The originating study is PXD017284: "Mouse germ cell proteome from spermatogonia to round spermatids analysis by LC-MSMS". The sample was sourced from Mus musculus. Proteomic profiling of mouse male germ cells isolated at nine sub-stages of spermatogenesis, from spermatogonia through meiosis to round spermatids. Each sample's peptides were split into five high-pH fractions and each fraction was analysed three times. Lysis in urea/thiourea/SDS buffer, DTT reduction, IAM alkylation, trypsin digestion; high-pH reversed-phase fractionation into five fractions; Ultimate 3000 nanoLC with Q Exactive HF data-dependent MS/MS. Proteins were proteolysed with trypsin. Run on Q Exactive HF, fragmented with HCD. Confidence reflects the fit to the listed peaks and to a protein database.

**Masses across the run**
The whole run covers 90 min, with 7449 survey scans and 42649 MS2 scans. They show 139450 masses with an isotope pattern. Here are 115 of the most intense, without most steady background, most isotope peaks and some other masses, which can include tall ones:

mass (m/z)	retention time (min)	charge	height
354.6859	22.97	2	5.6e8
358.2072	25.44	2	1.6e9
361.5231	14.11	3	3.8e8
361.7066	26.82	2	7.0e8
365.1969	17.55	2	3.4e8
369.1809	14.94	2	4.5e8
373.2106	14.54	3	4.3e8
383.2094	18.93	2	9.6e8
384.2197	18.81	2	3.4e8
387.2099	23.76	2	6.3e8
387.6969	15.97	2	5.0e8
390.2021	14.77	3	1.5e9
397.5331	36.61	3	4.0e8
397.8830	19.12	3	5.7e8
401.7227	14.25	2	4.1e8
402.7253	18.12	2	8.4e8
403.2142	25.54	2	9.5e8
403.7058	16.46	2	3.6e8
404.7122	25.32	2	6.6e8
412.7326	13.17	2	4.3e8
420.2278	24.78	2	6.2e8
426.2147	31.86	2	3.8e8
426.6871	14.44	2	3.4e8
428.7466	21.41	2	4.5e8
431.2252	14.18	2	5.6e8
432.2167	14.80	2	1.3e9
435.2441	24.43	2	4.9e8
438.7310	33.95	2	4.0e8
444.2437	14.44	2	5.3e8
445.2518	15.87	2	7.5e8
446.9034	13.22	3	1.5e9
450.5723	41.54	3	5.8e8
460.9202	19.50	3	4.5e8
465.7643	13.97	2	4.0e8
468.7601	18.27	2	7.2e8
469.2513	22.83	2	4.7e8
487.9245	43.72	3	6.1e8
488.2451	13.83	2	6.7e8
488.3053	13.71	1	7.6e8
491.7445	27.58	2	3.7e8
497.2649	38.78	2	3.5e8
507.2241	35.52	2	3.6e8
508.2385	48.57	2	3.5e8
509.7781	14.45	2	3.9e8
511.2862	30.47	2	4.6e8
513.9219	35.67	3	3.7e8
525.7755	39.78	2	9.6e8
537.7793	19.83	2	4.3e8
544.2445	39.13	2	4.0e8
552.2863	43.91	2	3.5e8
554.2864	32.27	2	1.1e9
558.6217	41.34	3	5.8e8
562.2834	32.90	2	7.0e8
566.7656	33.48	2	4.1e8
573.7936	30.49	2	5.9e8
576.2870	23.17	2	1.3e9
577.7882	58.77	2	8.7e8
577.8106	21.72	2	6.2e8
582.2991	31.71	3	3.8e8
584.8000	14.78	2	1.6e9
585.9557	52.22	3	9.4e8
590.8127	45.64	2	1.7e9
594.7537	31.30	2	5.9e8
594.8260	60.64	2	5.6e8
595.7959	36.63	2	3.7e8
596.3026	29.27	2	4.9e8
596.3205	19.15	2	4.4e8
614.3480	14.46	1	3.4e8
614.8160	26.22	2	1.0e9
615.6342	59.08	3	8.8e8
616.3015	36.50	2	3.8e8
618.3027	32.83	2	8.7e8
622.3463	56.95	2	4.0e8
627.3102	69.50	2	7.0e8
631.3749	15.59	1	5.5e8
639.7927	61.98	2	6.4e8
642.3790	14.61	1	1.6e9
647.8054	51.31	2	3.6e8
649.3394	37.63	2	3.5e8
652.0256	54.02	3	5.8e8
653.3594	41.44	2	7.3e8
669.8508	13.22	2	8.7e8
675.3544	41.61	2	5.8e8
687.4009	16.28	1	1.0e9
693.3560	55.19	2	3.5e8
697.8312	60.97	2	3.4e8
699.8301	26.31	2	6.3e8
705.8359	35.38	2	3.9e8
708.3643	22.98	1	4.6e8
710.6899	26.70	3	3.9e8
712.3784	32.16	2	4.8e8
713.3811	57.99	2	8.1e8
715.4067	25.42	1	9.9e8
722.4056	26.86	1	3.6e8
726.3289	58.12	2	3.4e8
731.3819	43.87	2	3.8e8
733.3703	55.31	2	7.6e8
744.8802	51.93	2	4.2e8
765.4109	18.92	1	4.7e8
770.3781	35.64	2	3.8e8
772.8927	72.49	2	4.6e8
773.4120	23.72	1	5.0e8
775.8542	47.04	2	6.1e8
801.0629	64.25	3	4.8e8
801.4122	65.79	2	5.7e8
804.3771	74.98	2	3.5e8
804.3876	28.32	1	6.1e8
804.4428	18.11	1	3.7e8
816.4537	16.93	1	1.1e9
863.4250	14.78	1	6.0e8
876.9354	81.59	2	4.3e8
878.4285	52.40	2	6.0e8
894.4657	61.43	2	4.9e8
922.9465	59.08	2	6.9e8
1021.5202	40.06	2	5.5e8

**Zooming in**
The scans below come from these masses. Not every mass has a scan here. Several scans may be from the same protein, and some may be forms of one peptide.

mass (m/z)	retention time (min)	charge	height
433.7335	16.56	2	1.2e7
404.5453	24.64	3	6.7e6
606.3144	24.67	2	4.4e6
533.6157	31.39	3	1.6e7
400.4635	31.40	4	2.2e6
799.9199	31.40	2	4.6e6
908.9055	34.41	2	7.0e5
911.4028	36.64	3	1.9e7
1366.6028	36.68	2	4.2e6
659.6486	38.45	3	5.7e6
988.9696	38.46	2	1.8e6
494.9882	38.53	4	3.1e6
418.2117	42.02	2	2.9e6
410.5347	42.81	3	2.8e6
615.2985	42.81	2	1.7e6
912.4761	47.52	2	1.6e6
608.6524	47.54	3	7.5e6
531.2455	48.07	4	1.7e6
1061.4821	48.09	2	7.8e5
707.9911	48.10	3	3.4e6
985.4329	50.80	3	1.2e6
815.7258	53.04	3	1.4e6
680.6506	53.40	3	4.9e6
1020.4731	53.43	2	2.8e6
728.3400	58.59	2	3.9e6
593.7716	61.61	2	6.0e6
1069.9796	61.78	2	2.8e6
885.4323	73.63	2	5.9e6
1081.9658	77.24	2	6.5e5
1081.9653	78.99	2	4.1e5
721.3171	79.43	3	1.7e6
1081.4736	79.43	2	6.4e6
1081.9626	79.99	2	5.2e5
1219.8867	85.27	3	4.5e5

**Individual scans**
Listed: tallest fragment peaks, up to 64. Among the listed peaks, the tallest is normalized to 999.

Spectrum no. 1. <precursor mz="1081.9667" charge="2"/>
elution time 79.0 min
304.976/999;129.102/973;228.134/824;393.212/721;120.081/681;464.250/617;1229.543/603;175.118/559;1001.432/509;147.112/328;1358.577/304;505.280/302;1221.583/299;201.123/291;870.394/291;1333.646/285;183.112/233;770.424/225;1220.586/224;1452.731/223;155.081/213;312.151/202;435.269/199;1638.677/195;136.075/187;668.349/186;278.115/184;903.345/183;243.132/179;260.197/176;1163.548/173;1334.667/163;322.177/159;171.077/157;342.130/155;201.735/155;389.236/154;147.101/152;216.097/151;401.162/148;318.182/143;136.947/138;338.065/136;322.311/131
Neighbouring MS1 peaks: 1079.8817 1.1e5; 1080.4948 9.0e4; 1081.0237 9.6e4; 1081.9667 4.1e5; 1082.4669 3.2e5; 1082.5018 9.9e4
Putative peptide: LNTN(deam)TEMEEVMSDYNMLK
Estimated confidence: medium, 80%
Close rivals: LNTNTEMEEVMSDYNMLK via the M+1 peak, very low, 5%; LN(deam)TNTEMEEVMSDYNMLK, very low, 5%
Deamidation and a 13C precursor both add about 1 Da.
Peaks accounted for under the best match: 147.11 = y1; 260.20 = y2; 505.28 = y4; 668.35 = y5; 870.39 = y7; 1001.43 = y8; 1229.54 = y10; 1358.58 = y11; 228.13 = b2; 129.10 = y1-H2O; 312.15 = b3-NH3; 136.08 = Y immonium

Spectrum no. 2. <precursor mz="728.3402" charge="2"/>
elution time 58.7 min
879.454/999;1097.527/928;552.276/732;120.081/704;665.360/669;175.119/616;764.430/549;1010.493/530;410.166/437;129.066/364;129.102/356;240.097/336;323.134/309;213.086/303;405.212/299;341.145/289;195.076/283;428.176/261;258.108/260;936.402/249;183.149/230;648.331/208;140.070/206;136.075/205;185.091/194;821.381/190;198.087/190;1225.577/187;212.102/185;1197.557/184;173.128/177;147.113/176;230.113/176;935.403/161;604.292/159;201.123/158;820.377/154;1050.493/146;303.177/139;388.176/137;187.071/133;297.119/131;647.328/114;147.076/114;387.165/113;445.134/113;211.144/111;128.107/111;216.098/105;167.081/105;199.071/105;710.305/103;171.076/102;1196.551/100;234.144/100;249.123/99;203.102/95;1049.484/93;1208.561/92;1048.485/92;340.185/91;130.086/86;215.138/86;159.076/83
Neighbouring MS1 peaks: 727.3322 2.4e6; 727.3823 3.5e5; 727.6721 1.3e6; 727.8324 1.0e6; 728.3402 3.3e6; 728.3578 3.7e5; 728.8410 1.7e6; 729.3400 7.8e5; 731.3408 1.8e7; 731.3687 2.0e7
Putative peptide: ETQSMDVIFTER
Estimated confidence: high, 99%
Peaks accounted for: 175.12 = y1; 405.21 = y3; 552.28 = y4; 665.36 = y5; 764.43 = y6; 879.45 = y7; 1010.49 = y8; 1097.53 = y9; 1225.58 = y10; 648.33 = y5-NH3; 1208.56 = y10-NH3; 604.29 = y10-H2O^2+; 213.09 = b2-H2O; 341.15 = b3-H2O; 428.18 = b4-H2O; 203.10 = a2; 198.09 = int. QS-H2O; 212.10 = int. TQ-H2O; 216.10 = int. QS; 230.11 = int. TQ; 249.12 = int. FT; 120.08 = F immonium

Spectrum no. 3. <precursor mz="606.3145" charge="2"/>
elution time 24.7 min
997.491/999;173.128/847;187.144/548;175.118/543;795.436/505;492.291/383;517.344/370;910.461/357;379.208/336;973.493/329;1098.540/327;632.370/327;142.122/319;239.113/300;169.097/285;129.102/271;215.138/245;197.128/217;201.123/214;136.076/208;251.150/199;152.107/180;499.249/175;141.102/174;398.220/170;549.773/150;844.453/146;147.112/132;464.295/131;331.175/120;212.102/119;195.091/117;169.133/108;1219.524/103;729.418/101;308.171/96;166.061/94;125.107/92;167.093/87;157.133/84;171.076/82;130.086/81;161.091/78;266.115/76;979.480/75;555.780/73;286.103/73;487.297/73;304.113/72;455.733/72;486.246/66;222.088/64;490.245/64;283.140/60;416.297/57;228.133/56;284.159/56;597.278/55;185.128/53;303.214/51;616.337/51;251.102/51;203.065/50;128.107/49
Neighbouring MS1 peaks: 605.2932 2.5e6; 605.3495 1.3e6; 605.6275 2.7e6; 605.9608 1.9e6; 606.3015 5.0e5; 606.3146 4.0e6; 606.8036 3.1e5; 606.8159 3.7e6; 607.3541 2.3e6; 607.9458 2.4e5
Putative peptide: LTSDYDTLKR
Estimated confidence: high, 99%
Peaks accounted for: 175.12 = y1; 303.21 = y2; 416.30 = y3; 517.34 = y4; 632.37 = y5; 795.44 = y6; 398.22 = y6^2+; 910.46 = y7; 455.73 = y7^2+; 997.49 = y8; 499.25 = y8^2+; 1098.54 = y9; 549.77 = y9^2+; 215.14 = b2; 979.48 = y8-H2O; 490.25 = y8-H2O^2+; 197.13 = b2-H2O; 284.16 = b3-H2O; 187.14 = a2; 203.07 = int. SD; 286.10 = int. TSD-H2O; 304.11 = int. TSD; 136.08 = Y immonium

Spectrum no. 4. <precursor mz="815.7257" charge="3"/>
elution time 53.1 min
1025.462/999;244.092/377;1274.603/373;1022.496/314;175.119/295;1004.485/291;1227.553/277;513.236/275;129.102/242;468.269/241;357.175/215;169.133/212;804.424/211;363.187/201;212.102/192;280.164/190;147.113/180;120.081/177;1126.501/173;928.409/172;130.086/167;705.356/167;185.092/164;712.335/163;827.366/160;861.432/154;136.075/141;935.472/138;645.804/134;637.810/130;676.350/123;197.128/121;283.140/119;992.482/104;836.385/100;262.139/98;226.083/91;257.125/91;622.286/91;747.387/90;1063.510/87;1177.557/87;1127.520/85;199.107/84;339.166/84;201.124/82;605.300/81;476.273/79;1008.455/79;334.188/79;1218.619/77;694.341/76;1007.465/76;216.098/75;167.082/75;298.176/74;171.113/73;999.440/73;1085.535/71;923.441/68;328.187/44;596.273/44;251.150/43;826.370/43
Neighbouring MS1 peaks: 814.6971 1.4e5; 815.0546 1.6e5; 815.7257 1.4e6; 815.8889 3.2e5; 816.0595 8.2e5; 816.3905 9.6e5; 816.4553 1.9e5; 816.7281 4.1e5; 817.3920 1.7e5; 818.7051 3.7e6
Putative peptide: VPHLEEVMSPVTTPTDEDVGHR
Estimated confidence: high, 99%
Peaks accounted for: 175.12 = y1; 468.27 = y4; 712.34 = y6; 827.37 = y7; 928.41 = y8; 1025.46 = y9; 513.24 = y9^2+; 1126.50 = y10; 1227.55 = y11; 197.13 = b2; 334.19 = b3; 705.36 = b6; 804.42 = b7; 935.47 = b8; 1022.50 = b9; 1218.62 = b11; 1007.47 = y9-H2O; 1004.49 = b9-H2O; 169.13 = a2; 167.08 = int. SP-H2O; 171.11 = int. TP-CO; 185.09 = int. SP; 199.11 = int. TP; 201.12 = int. VT; 251.15 = int. HL; 280.16 = int. PVT-H2O; 298.18 = int. PVT
Likely co-fragmented peptide: QDLPNAMNAAEITDK [z=2] - 147.11 = y1; 244.09 = b2; 262.14 = y2; 357.18 = b3; 363.19 = y3; 476.27 = y4; 676.35 = y6; 747.39 = y7; 861.43 = y8; 1063.51 = y10; 1177.56 = y11; 1274.60 = y12

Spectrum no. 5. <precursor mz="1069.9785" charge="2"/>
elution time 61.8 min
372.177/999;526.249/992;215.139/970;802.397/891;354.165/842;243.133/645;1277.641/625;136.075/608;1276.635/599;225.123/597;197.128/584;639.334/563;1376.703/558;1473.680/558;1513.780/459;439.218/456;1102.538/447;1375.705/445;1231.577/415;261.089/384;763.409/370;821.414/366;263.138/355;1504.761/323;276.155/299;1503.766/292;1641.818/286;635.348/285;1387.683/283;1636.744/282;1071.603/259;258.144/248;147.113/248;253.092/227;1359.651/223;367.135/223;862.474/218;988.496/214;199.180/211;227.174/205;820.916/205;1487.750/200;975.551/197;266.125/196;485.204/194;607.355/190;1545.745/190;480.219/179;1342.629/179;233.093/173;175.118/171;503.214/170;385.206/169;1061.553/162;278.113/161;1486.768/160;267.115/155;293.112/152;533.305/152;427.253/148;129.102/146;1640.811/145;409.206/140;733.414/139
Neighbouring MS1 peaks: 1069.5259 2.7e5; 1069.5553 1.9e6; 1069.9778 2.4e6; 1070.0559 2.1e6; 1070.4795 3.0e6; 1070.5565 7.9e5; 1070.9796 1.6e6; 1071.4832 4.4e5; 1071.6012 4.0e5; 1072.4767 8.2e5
Putative peptide: EIEMYNQENSVYLSYEK
Estimated confidence: high, 99%
Peaks accounted for: 147.11 = y1; 276.16 = y2; 439.22 = y3; 526.25 = y4; 639.33 = y5; 802.40 = y6; 988.50 = y8; 1102.54 = y9; 1231.58 = y10; 1359.65 = y11; 1473.68 = y12; 1636.74 = y13; 243.13 = b2; 372.18 = b3; 503.21 = b4; 129.10 = y1-H2O; 258.14 = y2-H2O; 225.12 = b2-H2O; 354.17 = b3-H2O; 485.20 = b4-H2O; 215.14 = a2; 233.09 = int. EM-CO; 261.09 = int. EM; 263.14 = int. VY; 278.11 = int. YN; 293.11 = int. YE; 136.08 = Y immonium

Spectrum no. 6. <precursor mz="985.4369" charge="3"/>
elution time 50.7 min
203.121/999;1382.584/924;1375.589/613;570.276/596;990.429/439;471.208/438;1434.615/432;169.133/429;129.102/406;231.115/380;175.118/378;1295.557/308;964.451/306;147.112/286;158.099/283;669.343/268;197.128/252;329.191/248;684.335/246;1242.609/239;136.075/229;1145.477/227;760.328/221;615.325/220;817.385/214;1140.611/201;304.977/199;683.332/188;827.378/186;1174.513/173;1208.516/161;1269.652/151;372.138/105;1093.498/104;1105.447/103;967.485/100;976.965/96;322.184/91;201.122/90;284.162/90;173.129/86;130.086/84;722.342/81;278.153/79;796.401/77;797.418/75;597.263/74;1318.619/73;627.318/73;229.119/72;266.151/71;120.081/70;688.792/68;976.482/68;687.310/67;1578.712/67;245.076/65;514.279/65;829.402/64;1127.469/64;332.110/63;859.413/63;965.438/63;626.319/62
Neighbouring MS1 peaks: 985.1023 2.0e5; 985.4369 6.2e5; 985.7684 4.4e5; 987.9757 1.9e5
Putative peptide: MVSSEGVHYPSSNPVSSDEFSDTHVMK via the M+1 peak
Estimated confidence: high, 99%
Peaks accounted for: 147.11 = y1; 278.15 = y2; 514.28 = y4; 615.33 = y5; 817.39 = y7; 964.45 = y8; 1093.50 = y9; 1208.52 = y10; 1295.56 = y11; 1382.58 = y12; 1578.71 = y14; 231.12 = b2; 827.38 = b8; 990.43 = b9; 1174.51 = b11; 1375.59 = b13; 129.10 = y1-H2O; 130.09 = y1-NH3; 203.12 = a2; 169.13 = int. PV-CO; 197.13 = int. PV; 245.08 = int. DE; 266.15 = int. PVS-H2O; 284.16 = int. PVS; 332.11 = int. SDE; 120.08 = F immonium; 136.08 = Y immonium

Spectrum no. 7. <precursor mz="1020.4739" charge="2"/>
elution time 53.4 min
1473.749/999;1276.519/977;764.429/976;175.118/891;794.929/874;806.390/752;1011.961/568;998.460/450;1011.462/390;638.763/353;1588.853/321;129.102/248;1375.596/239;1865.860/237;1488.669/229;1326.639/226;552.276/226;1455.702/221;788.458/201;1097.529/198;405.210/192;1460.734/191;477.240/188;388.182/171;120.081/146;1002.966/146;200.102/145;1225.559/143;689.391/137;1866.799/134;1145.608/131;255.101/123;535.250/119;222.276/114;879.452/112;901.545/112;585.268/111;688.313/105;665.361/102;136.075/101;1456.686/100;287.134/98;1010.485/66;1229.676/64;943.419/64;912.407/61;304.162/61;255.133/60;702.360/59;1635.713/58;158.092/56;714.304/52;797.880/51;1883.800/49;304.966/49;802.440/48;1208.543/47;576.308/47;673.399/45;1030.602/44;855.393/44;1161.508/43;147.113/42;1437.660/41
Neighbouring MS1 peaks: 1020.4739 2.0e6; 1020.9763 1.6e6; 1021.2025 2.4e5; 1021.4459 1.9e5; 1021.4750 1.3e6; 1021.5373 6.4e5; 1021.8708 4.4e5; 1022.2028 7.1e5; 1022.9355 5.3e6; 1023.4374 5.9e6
Against scan 2, the neutral mass is about 584.27 Da heavier. Recurring here: that scan's y1, y3, y4, y5, y6, y7, y8 and y9.
Putative peptide: AQNDRETQSMDVIFTER
Estimated confidence: high, 99%
Peaks accounted for: 175.12 = y1; 304.16 = y2; 405.21 = y3; 552.28 = y4; 665.36 = y5; 764.43 = y6; 879.45 = y7; 1010.49 = y8; 1097.53 = y9; 1326.64 = y11; 806.39 = y13^2+; 200.10 = b2; 585.27 = b5; 714.30 = b6; 943.42 = b8; 1161.51 = b10; 1276.52 = b11; 638.76 = b11^2+; 1375.60 = b12; 1488.67 = b13; 1635.71 = b14; 1865.86 = b16; 158.09 = y1-NH3; 287.13 = y2-NH3; 388.18 = y3-NH3; 535.25 = y4-NH3; 1208.54 = y10-NH3; 1437.66 = y12-H2O; 797.88 = y13-NH3^2+; 855.39 = y14-NH3^2+; 912.41 = y15-NH3^2+; 1011.46 = parent-H2O^2+; 1011.96 = parent-NH3^2+; 120.08 = F immonium

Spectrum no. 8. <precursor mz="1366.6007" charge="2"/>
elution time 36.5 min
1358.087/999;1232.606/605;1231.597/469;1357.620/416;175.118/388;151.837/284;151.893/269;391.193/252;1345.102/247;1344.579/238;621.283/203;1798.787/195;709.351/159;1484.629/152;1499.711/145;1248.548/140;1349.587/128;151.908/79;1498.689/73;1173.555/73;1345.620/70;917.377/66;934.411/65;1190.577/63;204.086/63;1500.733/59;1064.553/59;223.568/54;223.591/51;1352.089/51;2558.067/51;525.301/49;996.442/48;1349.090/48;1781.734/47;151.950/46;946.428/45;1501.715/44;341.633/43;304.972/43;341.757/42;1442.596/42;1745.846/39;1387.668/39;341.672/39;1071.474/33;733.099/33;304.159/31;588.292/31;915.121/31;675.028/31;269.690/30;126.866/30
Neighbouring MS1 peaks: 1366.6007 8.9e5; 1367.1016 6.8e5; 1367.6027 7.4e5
Putative peptide: RGPNYTSGYGTNSELSNPSETESER
Estimated confidence: fairly high, 90%
Peaks accounted for: 175.12 = y1; 304.16 = y2; 391.19 = y3; 621.28 = y5; 934.41 = y8; 1248.55 = y11; 588.29 = b5; 996.44 = b9; 1484.63 = b14; 1798.79 = b17; 2558.07 = b24; 917.38 = y8-NH3; 1781.73 = b17-NH3; 1357.62 = parent-H2O^2+; 1358.09 = parent-NH3^2+

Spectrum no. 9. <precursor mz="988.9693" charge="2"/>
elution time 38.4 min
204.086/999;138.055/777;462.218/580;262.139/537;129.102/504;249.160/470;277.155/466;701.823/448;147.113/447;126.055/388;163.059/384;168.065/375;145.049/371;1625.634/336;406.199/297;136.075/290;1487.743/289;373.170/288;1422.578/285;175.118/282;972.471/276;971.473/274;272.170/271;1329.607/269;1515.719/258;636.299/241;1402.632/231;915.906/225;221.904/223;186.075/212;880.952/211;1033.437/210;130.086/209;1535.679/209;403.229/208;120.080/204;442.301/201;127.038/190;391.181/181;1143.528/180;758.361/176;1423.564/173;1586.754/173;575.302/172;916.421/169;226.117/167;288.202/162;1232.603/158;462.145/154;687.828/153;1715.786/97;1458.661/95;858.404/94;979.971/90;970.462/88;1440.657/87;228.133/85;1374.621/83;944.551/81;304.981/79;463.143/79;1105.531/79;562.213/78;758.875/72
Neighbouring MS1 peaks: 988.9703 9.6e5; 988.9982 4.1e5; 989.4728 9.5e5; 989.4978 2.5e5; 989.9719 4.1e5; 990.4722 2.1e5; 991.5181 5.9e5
Putative peptide: LYELESHRDQMIAEDK
Estimated confidence: high, 99%
Peaks accounted for: 147.11 = y1; 262.14 = y2; 391.18 = y3; 462.22 = y4; 575.30 = y5; 1105.53 = y9; 1329.61 = y11; 1458.66 = y12; 277.16 = b2; 406.20 = b3; 1143.53 = b9; 636.30 = b10^2+; 1402.63 = b11; 701.82 = b11^2+; 1515.72 = b12; 758.36 = b12^2+; 1586.75 = b13; 1715.79 = b14; 858.40 = b14^2+; 915.91 = b15^2+; 129.10 = y1-H2O; 130.09 = y1-NH3; 373.17 = y3-H2O; 1440.66 = y12-H2O; 249.16 = a2; 979.97 = parent-H2O^2+; 136.08 = Y immonium

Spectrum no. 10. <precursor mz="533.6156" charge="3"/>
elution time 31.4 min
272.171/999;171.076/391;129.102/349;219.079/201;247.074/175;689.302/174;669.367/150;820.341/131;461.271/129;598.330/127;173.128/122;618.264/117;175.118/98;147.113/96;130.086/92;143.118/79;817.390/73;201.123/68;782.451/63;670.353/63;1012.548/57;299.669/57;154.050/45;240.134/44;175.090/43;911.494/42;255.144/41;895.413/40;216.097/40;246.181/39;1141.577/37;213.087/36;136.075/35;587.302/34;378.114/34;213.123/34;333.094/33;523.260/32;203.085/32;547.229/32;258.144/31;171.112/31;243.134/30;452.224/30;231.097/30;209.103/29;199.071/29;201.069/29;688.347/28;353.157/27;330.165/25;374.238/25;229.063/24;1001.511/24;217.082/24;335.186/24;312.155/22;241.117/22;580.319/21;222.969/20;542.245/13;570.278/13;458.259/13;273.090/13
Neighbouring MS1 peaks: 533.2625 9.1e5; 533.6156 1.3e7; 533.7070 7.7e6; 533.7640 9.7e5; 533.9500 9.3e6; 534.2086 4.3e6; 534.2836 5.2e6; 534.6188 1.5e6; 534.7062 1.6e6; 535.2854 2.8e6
Putative peptide: KESLETEIAHSQVK
Estimated confidence: high, 99%
Peaks accounted for: 147.11 = y1; 246.18 = y2; 374.24 = y3; 461.27 = y4; 598.33 = y5; 299.67 = y5^2+; 669.37 = y6; 335.19 = y6^2+; 782.45 = y7; 911.49 = y8; 1012.55 = y9; 1141.58 = y10; 258.14 = b2; 458.26 = b4; 587.30 = b5; 688.35 = b6; 817.39 = b7; 1001.51 = b9; 129.10 = y1-H2O; 130.09 = y1-NH3; 580.32 = y5-H2O; 240.13 = b2-H2O; 241.12 = b2-NH3; 570.28 = b5-NH3; 312.16 = int. ESL-H2O; 330.17 = int. ESL; 353.16 = int. HSQ; 452.22 = int. HSQV

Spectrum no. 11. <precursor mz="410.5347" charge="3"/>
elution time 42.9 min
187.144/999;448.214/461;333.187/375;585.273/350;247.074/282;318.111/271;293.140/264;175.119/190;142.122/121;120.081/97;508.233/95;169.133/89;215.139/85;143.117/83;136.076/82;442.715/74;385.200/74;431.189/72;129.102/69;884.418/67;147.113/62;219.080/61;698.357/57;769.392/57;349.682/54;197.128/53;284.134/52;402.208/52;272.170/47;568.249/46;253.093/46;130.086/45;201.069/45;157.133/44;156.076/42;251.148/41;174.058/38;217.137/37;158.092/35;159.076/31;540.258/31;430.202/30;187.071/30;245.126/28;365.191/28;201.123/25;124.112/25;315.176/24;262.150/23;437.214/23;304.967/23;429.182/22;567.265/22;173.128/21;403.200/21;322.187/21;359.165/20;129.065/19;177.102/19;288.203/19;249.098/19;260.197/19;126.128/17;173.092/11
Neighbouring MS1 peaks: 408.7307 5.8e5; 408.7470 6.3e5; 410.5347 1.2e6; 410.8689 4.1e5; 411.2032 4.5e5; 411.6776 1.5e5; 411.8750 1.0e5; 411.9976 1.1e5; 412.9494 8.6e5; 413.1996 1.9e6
Putative peptide: TIMDALHN(deam)ASR
Estimated confidence: high, 99%
Peaks accounted for: 175.12 = y1; 262.15 = y2; 333.19 = y3; 448.21 = y4; 585.27 = y5; 293.14 = y5^2+; 698.36 = y6; 349.68 = y6^2+; 769.39 = y7; 385.20 = y7^2+; 884.42 = y8; 442.72 = y8^2+; 508.23 = y9^2+; 215.14 = b2; 158.09 = y1-NH3; 245.13 = y2-NH3; 315.18 = y3-H2O; 430.20 = y4-H2O; 431.19 = y4-NH3; 567.27 = y5-H2O; 568.25 = y5-NH3; 284.13 = y5-H2O^2+; 197.13 = b2-H2O; 187.14 = a2; 159.08 = int. AS; 187.07 = int. DA; 219.08 = int. MD-CO; 247.07 = int. MD; 251.15 = int. LH; 253.09 = int. HN(deam); 318.11 = int. MDA; 322.19 = int. ALH; 437.21 = int. DALH

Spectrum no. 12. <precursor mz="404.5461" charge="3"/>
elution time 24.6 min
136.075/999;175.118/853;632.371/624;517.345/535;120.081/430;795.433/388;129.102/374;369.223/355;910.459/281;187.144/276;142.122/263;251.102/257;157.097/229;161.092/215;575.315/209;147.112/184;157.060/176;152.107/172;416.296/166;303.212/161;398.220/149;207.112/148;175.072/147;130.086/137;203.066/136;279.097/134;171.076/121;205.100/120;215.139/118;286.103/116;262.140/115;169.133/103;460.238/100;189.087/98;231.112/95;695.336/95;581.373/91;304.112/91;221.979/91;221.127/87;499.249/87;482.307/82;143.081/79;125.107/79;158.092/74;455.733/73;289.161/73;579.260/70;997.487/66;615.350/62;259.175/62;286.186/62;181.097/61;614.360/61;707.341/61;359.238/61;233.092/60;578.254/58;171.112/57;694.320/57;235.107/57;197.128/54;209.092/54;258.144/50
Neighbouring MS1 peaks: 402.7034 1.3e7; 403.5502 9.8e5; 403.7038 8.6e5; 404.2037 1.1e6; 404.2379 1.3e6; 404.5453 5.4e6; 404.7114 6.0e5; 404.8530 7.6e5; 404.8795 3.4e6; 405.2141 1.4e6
Same neutral mass as scan 3, in a different charge state and at about the same time. The peaks in common include scan 3's y4, y5, y6, y6^2+, y7, y7^2+, y8 and y8^2+.
Putative peptide: LTSDYDTLKR
Estimated confidence: high, 99%
Peaks accounted for: 175.12 = y1; 303.21 = y2; 416.30 = y3; 517.35 = y4; 259.18 = y4^2+; 632.37 = y5; 795.43 = y6; 398.22 = y6^2+; 910.46 = y7; 455.73 = y7^2+; 997.49 = y8; 499.25 = y8^2+; 215.14 = b2; 158.09 = y1-NH3; 286.19 = y2-NH3; 614.36 = y5-H2O; 197.13 = b2-H2O; 187.14 = a2; 161.09 = int. TS-CO; 171.08 = int. TS-H2O; 175.07 = int. SD-CO; 189.09 = int. TS; 203.07 = int. SD; 251.10 = int. DY-CO; 279.10 = int. DY; 286.10 = int. TSD-H2O; 304.11 = int. TSD; 136.08 = Y immonium

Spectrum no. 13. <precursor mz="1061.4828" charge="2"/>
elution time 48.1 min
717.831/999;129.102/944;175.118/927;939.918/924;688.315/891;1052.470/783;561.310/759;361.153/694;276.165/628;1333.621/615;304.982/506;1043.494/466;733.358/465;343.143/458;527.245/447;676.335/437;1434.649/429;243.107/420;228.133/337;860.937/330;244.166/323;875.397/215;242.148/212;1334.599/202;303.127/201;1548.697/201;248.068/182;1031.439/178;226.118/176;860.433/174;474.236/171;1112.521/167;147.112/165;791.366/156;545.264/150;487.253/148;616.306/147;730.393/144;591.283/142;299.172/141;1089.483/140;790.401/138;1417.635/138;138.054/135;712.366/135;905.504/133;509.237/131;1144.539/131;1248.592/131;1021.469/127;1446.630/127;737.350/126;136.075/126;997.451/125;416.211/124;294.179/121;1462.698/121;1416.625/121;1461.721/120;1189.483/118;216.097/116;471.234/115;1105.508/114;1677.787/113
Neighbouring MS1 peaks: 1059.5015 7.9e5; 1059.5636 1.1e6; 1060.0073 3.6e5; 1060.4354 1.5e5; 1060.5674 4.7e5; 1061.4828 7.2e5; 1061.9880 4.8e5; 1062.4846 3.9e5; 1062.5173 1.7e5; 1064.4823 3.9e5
Putative peptide: KDELSDWSLAGEDDRETR
Estimated confidence: high, 99%
Peaks accounted for: 175.12 = y1; 276.17 = y2; 561.31 = y4; 676.34 = y5; 791.37 = y6; 1248.59 = y11; 1434.65 = y12; 717.83 = y12^2+; 875.40 = y15^2+; 939.92 = y16^2+; 997.45 = y17^2+; 688.32 = b6; 1446.63 = b13; 1031.44 = y9-NH3; 1144.54 = y10-NH3; 1416.63 = y12-H2O; 1417.64 = y12-NH3; 226.12 = b2-H2O; 1052.47 = parent-H2O^2+; 242.15 = int. LAG

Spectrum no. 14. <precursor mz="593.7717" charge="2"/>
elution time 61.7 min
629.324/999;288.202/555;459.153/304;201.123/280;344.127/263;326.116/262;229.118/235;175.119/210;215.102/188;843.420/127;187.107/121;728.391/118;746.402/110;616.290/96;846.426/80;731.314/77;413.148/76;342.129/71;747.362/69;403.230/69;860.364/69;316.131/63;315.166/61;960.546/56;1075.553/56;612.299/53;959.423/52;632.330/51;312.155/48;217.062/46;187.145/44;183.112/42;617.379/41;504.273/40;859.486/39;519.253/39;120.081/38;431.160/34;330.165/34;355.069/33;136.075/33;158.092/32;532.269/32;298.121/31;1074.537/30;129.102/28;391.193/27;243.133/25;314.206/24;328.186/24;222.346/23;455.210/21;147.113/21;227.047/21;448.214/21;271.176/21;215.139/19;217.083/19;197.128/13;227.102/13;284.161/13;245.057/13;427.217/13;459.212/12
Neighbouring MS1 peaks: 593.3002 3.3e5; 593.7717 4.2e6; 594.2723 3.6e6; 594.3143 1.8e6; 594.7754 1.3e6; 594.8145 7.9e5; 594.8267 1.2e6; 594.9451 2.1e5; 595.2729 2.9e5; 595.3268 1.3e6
Putative peptide: C(pyrocam)TVDVPEDLR
Estimated confidence: medium, 75%
Peaks accounted for: 175.12 = y1; 288.20 = y2; 403.23 = y3; 532.27 = y4; 629.32 = y5; 315.17 = y5^2+; 728.39 = y6; 843.42 = y7; 245.06 = b2; 344.13 = b3; 459.15 = b4; 158.09 = y1-NH3; 271.18 = y2-NH3; 612.30 = y5-NH3; 227.05 = b2-H2O; 326.12 = b3-H2O; 217.06 = a2; 316.13 = a3; 431.16 = a4; 183.11 = int. TV-H2O; 187.11 = int. VD-CO; 197.13 = int. VP; 201.12 = int. TV; 215.10 = int. VD; 227.10 = int. PE; 229.12 = int. DL; 312.16 = int. DVP; 342.13 = int. PED; 455.21 = int. PEDL

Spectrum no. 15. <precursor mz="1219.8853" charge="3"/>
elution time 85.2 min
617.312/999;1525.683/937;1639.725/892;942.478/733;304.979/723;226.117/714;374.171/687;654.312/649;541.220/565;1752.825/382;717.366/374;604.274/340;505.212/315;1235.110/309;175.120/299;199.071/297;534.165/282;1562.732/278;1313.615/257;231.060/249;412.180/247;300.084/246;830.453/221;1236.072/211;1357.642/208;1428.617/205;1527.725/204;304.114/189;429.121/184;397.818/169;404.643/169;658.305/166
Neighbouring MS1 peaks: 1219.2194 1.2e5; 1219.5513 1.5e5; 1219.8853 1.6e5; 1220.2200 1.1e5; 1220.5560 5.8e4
Putative peptide: DDSESPQGEEIPFEMVLLNPDAEGNPLDHFSAR via the M+2 peak
Estimated confidence: fairly high, 90%
Peaks accounted for: 175.12 = y1; 617.31 = y5; 942.48 = y8; 1313.62 = y12; 1428.62 = y13; 1525.68 = y14; 1639.73 = y15; 1752.83 = y16; 1235.11 = y22^2+; 231.06 = b2; 534.17 = b5; 300.08 = b3-H2O; 429.12 = b4-H2O; 226.12 = int. PQ; 304.11 = int. SES; 374.17 = int. PFE; 412.18 = int. PQGE; 505.21 = int. PFEM; 541.22 = int. PQGEE; 604.27 = int. PFEMV; 717.37 = int. PFEMVL

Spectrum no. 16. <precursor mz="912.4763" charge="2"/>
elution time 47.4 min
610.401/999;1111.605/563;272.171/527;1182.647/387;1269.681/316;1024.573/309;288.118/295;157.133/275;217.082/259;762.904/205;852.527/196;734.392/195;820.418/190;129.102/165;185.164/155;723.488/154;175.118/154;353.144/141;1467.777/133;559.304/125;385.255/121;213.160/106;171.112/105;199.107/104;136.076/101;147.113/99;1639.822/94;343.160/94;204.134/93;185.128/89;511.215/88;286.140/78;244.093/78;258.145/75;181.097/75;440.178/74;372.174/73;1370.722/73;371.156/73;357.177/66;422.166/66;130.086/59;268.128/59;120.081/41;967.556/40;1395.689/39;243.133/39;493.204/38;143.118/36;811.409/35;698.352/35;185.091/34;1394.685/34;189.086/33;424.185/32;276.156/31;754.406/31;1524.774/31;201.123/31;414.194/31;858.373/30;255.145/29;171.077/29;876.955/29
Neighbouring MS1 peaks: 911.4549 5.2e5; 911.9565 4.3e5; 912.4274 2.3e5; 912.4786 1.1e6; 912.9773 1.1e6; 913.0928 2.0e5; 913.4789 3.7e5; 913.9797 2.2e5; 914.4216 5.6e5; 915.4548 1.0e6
Putative peptide: AIN(deam)GPTSASGDEIPKLPR
Estimated confidence: high, 99%
Peaks accounted for: 175.12 = y1; 272.17 = y2; 385.26 = y3; 610.40 = y5; 723.49 = y6; 852.53 = y7; 967.56 = y8; 1024.57 = y9; 1111.61 = y10; 1182.65 = y11; 1269.68 = y12; 1370.72 = y13; 1467.78 = y14; 734.39 = y14^2+; 762.90 = y15^2+; 1639.82 = y16; 820.42 = y16^2+; 876.96 = y17^2+; 185.13 = b2; 357.18 = b4; 255.15 = y2-NH3; 811.41 = y16-H2O^2+; 157.13 = a2; 171.08 = int. TS-H2O; 171.11 = int. PT-CO; 181.10 = int. PT-H2O; 189.09 = int. TS; 199.11 = int. PT; 243.13 = int. EI; 286.14 = int. IN(deam)G; 343.16 = int. GPTS; 371.16 = int. N(deam)GPT

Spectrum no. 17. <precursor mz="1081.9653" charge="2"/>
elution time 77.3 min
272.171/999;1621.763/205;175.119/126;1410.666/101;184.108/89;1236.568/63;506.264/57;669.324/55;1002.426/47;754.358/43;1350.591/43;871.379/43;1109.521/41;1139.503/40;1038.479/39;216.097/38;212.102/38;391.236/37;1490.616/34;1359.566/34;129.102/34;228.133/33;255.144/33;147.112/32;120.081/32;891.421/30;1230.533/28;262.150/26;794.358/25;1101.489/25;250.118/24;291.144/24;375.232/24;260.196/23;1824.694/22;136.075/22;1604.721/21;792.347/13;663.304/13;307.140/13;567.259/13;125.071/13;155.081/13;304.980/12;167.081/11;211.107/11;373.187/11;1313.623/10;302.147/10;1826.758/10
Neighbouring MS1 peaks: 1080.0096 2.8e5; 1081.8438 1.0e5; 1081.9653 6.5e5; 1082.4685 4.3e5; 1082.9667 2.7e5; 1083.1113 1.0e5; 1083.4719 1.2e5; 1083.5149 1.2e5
Putative peptide: LNTNTEMEEVMSDYN(deam)MLK
Estimated confidence: high, 99%
Peaks accounted for: 147.11 = y1; 260.20 = y2; 391.24 = y3; 506.26 = y4; 669.32 = y5; 871.38 = y7; 1002.43 = y8; 1101.49 = y9; 1230.53 = y10; 1359.57 = y11; 1490.62 = y12; 228.13 = b2; 129.10 = y1-H2O; 211.11 = b2-NH3; 136.08 = Y immonium

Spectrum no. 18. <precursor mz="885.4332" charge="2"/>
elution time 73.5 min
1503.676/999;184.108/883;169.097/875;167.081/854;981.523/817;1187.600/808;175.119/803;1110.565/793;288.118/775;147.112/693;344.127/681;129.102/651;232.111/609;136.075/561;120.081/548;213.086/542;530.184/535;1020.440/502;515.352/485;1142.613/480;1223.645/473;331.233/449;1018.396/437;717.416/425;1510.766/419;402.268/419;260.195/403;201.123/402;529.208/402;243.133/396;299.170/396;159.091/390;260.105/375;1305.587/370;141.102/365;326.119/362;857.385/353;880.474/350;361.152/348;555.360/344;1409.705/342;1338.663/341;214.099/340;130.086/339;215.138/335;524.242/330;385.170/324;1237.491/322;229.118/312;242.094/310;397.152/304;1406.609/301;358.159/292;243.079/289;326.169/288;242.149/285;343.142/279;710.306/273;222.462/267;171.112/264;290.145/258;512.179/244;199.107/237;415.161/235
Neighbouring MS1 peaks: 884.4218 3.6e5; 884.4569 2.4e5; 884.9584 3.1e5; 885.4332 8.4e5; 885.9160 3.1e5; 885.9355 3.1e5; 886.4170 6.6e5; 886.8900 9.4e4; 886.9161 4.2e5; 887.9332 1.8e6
Putative peptide: QMTADLETYSDLAALK
Estimated confidence: high, 99%
Peaks accounted for: 147.11 = y1; 260.20 = y2; 331.23 = y3; 402.27 = y4; 515.35 = y5; 717.42 = y7; 880.47 = y8; 981.52 = y9; 1110.57 = y10; 1223.65 = y11; 1338.66 = y12; 1409.71 = y13; 1510.77 = y14; 260.11 = b2; 361.15 = b3; 129.10 = y1-H2O; 130.09 = y1-NH3; 242.09 = b2-H2O; 243.08 = b2-NH3; 343.14 = b3-H2O; 344.13 = b3-NH3; 415.16 = b4-NH3; 529.21 = b5-H2O; 530.18 = b5-NH3; 1237.49 = b11-H2O; 232.11 = a2; 201.12 = int. DL-CO; 215.14 = int. LE-CO; 229.12 = int. DL; 243.13 = int. LE; 288.12 = int. TAD; 358.16 = int. DLE; 136.08 = Y immonium

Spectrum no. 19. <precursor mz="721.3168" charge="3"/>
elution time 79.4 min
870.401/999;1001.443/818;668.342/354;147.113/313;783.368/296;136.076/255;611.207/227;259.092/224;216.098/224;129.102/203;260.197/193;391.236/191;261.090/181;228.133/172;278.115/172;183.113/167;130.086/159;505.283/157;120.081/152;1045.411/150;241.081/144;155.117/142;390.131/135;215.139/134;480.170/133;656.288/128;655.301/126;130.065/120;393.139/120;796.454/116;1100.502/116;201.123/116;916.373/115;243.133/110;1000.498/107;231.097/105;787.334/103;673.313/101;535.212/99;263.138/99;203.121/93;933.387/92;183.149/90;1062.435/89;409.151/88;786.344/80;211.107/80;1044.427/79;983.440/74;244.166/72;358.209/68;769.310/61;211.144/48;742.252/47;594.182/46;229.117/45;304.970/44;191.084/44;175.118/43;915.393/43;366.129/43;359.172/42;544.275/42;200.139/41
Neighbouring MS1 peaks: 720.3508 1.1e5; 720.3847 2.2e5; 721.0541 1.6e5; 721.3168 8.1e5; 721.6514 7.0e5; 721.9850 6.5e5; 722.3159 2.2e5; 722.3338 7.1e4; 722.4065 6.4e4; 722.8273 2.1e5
Compared with scan 17, this peptide measures about 0.99 Da lighter. Recurring here: scan 17's b2, y1, y2 and y3. Moved by the same mass: that scan's y4 to 505.28, y5 to 668.34, y7 to 870.40, y8 to 1001.44, y9 to 1100.50.
Putative peptide: LNTNTEMEEVMSDYNMLK
Estimated confidence: high, 99%
Peaks accounted for: 147.11 = y1; 260.20 = y2; 391.24 = y3; 505.28 = y4; 668.34 = y5; 783.37 = y6; 870.40 = y7; 1001.44 = y8; 1100.50 = y9; 228.13 = b2; 544.28 = b5; 673.31 = b6; 933.39 = b8; 1062.44 = b9; 129.10 = y1-H2O; 130.09 = y1-NH3; 983.44 = y8-H2O; 211.11 = b2-NH3; 655.30 = b6-H2O; 656.29 = b6-NH3; 786.34 = b7-H2O; 787.33 = b7-NH3; 915.39 = b8-H2O; 916.37 = b8-NH3; 1044.43 = b9-H2O; 1045.41 = b9-NH3; 200.14 = a2; 201.12 = int. EV-CO; 216.10 = int. NT; 229.12 = int. EV; 231.10 = int. TE; 241.08 = int. EE-H2O; 259.09 = int. EE; 261.09 = int. EM; 278.12 = int. YN; 359.17 = int. NML; 366.13 = int. SDY; 390.13 = int. EME; 393.14 = int. DYN; 409.15 = int. YNM; 480.17 = int. SDYN; 136.08 = Y immonium

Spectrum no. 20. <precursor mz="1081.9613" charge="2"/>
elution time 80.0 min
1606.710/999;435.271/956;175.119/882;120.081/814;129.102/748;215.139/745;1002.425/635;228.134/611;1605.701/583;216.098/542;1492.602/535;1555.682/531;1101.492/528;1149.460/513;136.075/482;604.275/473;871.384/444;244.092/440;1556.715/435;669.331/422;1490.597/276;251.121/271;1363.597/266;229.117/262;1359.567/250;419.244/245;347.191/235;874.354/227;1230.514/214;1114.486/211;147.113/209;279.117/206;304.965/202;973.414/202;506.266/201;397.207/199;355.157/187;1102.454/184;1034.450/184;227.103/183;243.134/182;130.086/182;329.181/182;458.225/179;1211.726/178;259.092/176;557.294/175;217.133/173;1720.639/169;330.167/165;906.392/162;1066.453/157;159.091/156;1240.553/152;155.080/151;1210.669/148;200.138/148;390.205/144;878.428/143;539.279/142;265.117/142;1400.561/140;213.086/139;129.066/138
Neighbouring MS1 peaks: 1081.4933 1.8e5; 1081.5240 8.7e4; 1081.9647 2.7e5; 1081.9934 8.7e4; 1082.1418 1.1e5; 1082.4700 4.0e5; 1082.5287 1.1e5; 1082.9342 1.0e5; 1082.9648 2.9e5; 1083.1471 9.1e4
Same precursor as scan 17, but 3 min later. The peaks in common include that scan's y4, y5, y7, y8, y9, y10, y11 and y12.
Putative peptide: LNTNTEMEEVMSDYN(deam)MLK
Estimated confidence: fairly high, 90%
Peaks accounted for: 147.11 = y1; 506.27 = y4; 669.33 = y5; 871.38 = y7; 1002.43 = y8; 1101.49 = y9; 1230.51 = y10; 1359.57 = y11; 1490.60 = y12; 228.13 = b2; 329.18 = b3; 129.10 = y1-H2O; 130.09 = y1-NH3; 200.14 = a2; 136.08 = Y immonium

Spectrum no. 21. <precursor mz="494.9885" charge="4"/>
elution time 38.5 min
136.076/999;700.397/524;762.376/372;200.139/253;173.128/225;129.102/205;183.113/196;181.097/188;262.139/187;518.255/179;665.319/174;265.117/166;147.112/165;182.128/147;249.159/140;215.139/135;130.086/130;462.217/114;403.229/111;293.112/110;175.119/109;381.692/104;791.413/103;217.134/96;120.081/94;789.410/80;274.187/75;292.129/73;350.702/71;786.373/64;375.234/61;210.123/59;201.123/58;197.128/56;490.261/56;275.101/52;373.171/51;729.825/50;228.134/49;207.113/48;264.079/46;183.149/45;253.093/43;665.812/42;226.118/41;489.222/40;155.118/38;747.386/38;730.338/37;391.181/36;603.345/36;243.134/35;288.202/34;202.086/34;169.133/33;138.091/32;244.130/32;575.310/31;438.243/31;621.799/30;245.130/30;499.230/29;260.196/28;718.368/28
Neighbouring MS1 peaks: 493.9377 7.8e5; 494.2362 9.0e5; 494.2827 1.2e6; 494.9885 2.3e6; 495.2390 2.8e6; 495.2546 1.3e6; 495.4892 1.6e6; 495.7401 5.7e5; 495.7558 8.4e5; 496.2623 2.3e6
Same neutral mass as scan 9, at another charge and at about the same time. Recurring here: scan 9's y1, y2, y3, y4 and y5.
Putative peptide: LYELESHRDQMIAEDK
Estimated confidence: high, 99%
Peaks accounted for: 147.11 = y1; 262.14 = y2; 391.18 = y3; 462.22 = y4; 575.31 = y5; 621.80 = y10^2+; 665.32 = y11^2+; 729.83 = y12^2+; 786.37 = y13^2+; 129.10 = y1-H2O; 130.09 = y1-NH3; 244.13 = y2-H2O; 373.17 = y3-H2O; 249.16 = a2; 136.08 = Y immonium

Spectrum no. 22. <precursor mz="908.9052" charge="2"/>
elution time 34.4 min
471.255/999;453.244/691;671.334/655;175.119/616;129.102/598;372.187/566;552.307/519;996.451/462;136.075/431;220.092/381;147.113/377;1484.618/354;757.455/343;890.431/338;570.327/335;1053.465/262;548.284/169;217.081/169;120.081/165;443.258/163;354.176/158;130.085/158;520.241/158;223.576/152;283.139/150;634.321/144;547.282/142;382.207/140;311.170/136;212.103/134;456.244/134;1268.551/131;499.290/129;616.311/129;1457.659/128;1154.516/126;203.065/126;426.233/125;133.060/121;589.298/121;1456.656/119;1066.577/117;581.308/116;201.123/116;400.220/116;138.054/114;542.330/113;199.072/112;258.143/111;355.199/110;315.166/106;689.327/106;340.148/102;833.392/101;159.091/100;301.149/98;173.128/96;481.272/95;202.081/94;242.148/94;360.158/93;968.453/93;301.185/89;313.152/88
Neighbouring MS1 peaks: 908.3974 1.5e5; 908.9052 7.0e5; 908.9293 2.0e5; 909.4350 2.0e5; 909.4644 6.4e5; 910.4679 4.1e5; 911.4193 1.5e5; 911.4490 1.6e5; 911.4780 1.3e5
Putative peptide: RGPNYTSGYGTNSELSN
Estimated confidence: high, 99%
Peaks accounted for: 133.06 = y1; 220.09 = y2; 689.33 = b6; 833.39 = b8; 996.45 = b9; 1053.47 = b10; 1154.52 = b11; 1268.55 = b12; 1484.62 = b14; 202.08 = y2-H2O; 203.07 = y2-NH3; 315.17 = y3-H2O; 671.33 = b6-H2O; 968.45 = a9; 136.08 = Y immonium

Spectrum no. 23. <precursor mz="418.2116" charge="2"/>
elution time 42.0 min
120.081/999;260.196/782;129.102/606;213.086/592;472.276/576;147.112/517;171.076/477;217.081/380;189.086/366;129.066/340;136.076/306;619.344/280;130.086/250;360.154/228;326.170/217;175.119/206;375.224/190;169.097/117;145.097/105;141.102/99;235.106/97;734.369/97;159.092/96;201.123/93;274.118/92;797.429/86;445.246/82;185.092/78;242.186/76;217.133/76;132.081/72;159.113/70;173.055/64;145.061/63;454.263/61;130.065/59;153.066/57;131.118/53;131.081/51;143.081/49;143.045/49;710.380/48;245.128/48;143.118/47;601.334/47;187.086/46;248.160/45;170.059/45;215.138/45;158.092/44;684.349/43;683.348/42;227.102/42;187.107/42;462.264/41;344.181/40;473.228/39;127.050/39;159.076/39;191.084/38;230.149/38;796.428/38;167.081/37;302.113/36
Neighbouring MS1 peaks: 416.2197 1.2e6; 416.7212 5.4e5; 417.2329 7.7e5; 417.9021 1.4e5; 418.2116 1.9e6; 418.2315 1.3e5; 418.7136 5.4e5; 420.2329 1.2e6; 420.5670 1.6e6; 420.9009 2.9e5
Putative peptide: TDFPDLK
Estimated confidence: high, 99%
Peaks accounted for: 147.11 = y1; 260.20 = y2; 375.22 = y3; 472.28 = y4; 619.34 = y5; 734.37 = y6; 217.08 = b2; 129.10 = y1-H2O; 130.09 = y1-NH3; 242.19 = y2-H2O; 454.26 = y4-H2O; 601.33 = y5-H2O; 189.09 = a2; 185.09 = int. PD-CO; 213.09 = int. PD; 217.13 = int. FP-CO; 245.13 = int. FP; 326.17 = int. PDL; 360.15 = int. DFP; 120.08 = F immonium

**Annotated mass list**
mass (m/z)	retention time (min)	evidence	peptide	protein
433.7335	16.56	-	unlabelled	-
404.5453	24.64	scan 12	LTSDYDTLKR	Ift74
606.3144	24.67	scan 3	LTSDYDTLKR	Ift74
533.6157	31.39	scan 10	KESLETEIAHSQVK	Ift74
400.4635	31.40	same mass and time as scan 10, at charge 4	KESLETEIAHSQVK	Ift74
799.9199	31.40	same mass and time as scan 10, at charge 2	KESLETEIAHSQVK	Ift74
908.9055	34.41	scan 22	RGPNYTSGYGTNSELSN	Fxr1
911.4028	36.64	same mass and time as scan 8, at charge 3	RGPNYTSGYGTNSELSNPSETESER	Fxr1
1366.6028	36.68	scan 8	RGPNYTSGYGTNSELSNPSETESER	Fxr1
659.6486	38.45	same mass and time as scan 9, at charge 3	LYELESHRDQMIAEDK	Ift74
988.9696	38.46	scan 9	LYELESHRDQMIAEDK	Ift74
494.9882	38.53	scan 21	LYELESHRDQMIAEDK	Ift74
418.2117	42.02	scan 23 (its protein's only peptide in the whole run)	TDFPDLK	Pih1d2 (rests on one peptide)
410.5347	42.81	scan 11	TIMDALHN(deam)ASR	Ift74
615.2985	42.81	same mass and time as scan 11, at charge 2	TIMDALHN(deam)ASR	Ift74
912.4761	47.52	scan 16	AIN(deam)GPTSASGDEIPKLPR	Fxr1
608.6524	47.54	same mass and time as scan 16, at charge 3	AIN(deam)GPTSASGDEIPKLPR	Fxr1
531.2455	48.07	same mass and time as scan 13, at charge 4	KDELSDWSLAGEDDRETR	Fxr1
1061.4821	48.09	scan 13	KDELSDWSLAGEDDRETR	Fxr1
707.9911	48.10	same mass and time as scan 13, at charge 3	KDELSDWSLAGEDDRETR	Fxr1
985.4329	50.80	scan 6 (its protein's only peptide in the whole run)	MVSSEGVHYPSSNPVSSDEFSDTHVMK via the M+1 peak	Uncharacterized protein (Q8BZY1) (rests on one peptide)
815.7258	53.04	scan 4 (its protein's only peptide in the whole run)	VPHLEEVMSPVTTPTDEDVGHR	Gramd1b (rests on one peptide)
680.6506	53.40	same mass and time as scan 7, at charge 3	AQNDRETQSMDVIFTER	Ift74
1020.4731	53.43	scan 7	AQNDRETQSMDVIFTER	Ift74
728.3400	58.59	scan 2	ETQSMDVIFTER	Ift74
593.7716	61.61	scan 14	C(pyrocam)TVDVPEDLR (uncertain)	Fxr1, if the peptide is right
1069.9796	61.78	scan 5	EIEMYNQENSVYLSYEK	Ift74
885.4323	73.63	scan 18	QMTADLETYSDLAALK	Ift74
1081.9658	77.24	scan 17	LNTNTEMEEVMSDYN(deam)MLK	Ift74
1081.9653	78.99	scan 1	LNTN(deam)TEMEEVMSDYNMLK (uncertain)	Ift74
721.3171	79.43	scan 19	LNTNTEMEEVMSDYNMLK	Ift74
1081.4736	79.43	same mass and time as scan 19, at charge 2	LNTNTEMEEVMSDYNMLK	Ift74
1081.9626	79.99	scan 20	LNTNTEMEEVMSDYN(deam)MLK	Ift74
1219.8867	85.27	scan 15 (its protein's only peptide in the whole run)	DDSESPQGEEIPFEMVLLNPDAEGNPLDHFSAR via the M+2 peak	Gpr180 (rests on one peptide)

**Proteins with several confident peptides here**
- Scans 1, 2, 3, 5, 7, 9, 10, 11, 12, 17, 18, 19, 20 and 21: 9 peptides of Intraflagellar transport protein 74 homolog (Ift74, Q8BKE9). These scans cover residues 118-134, 160-194, 258-271, 281-296, 476-491, 522-531 and 589-599 of its 600 residues.
- Scans 8, 13, 16 and 22: 4 peptides of RNA-binding protein FXR1 (Fxr1, Q61584). These scans cover residues 420-462 and 635-652 of its 677 residues. Scan 14 may belong here too.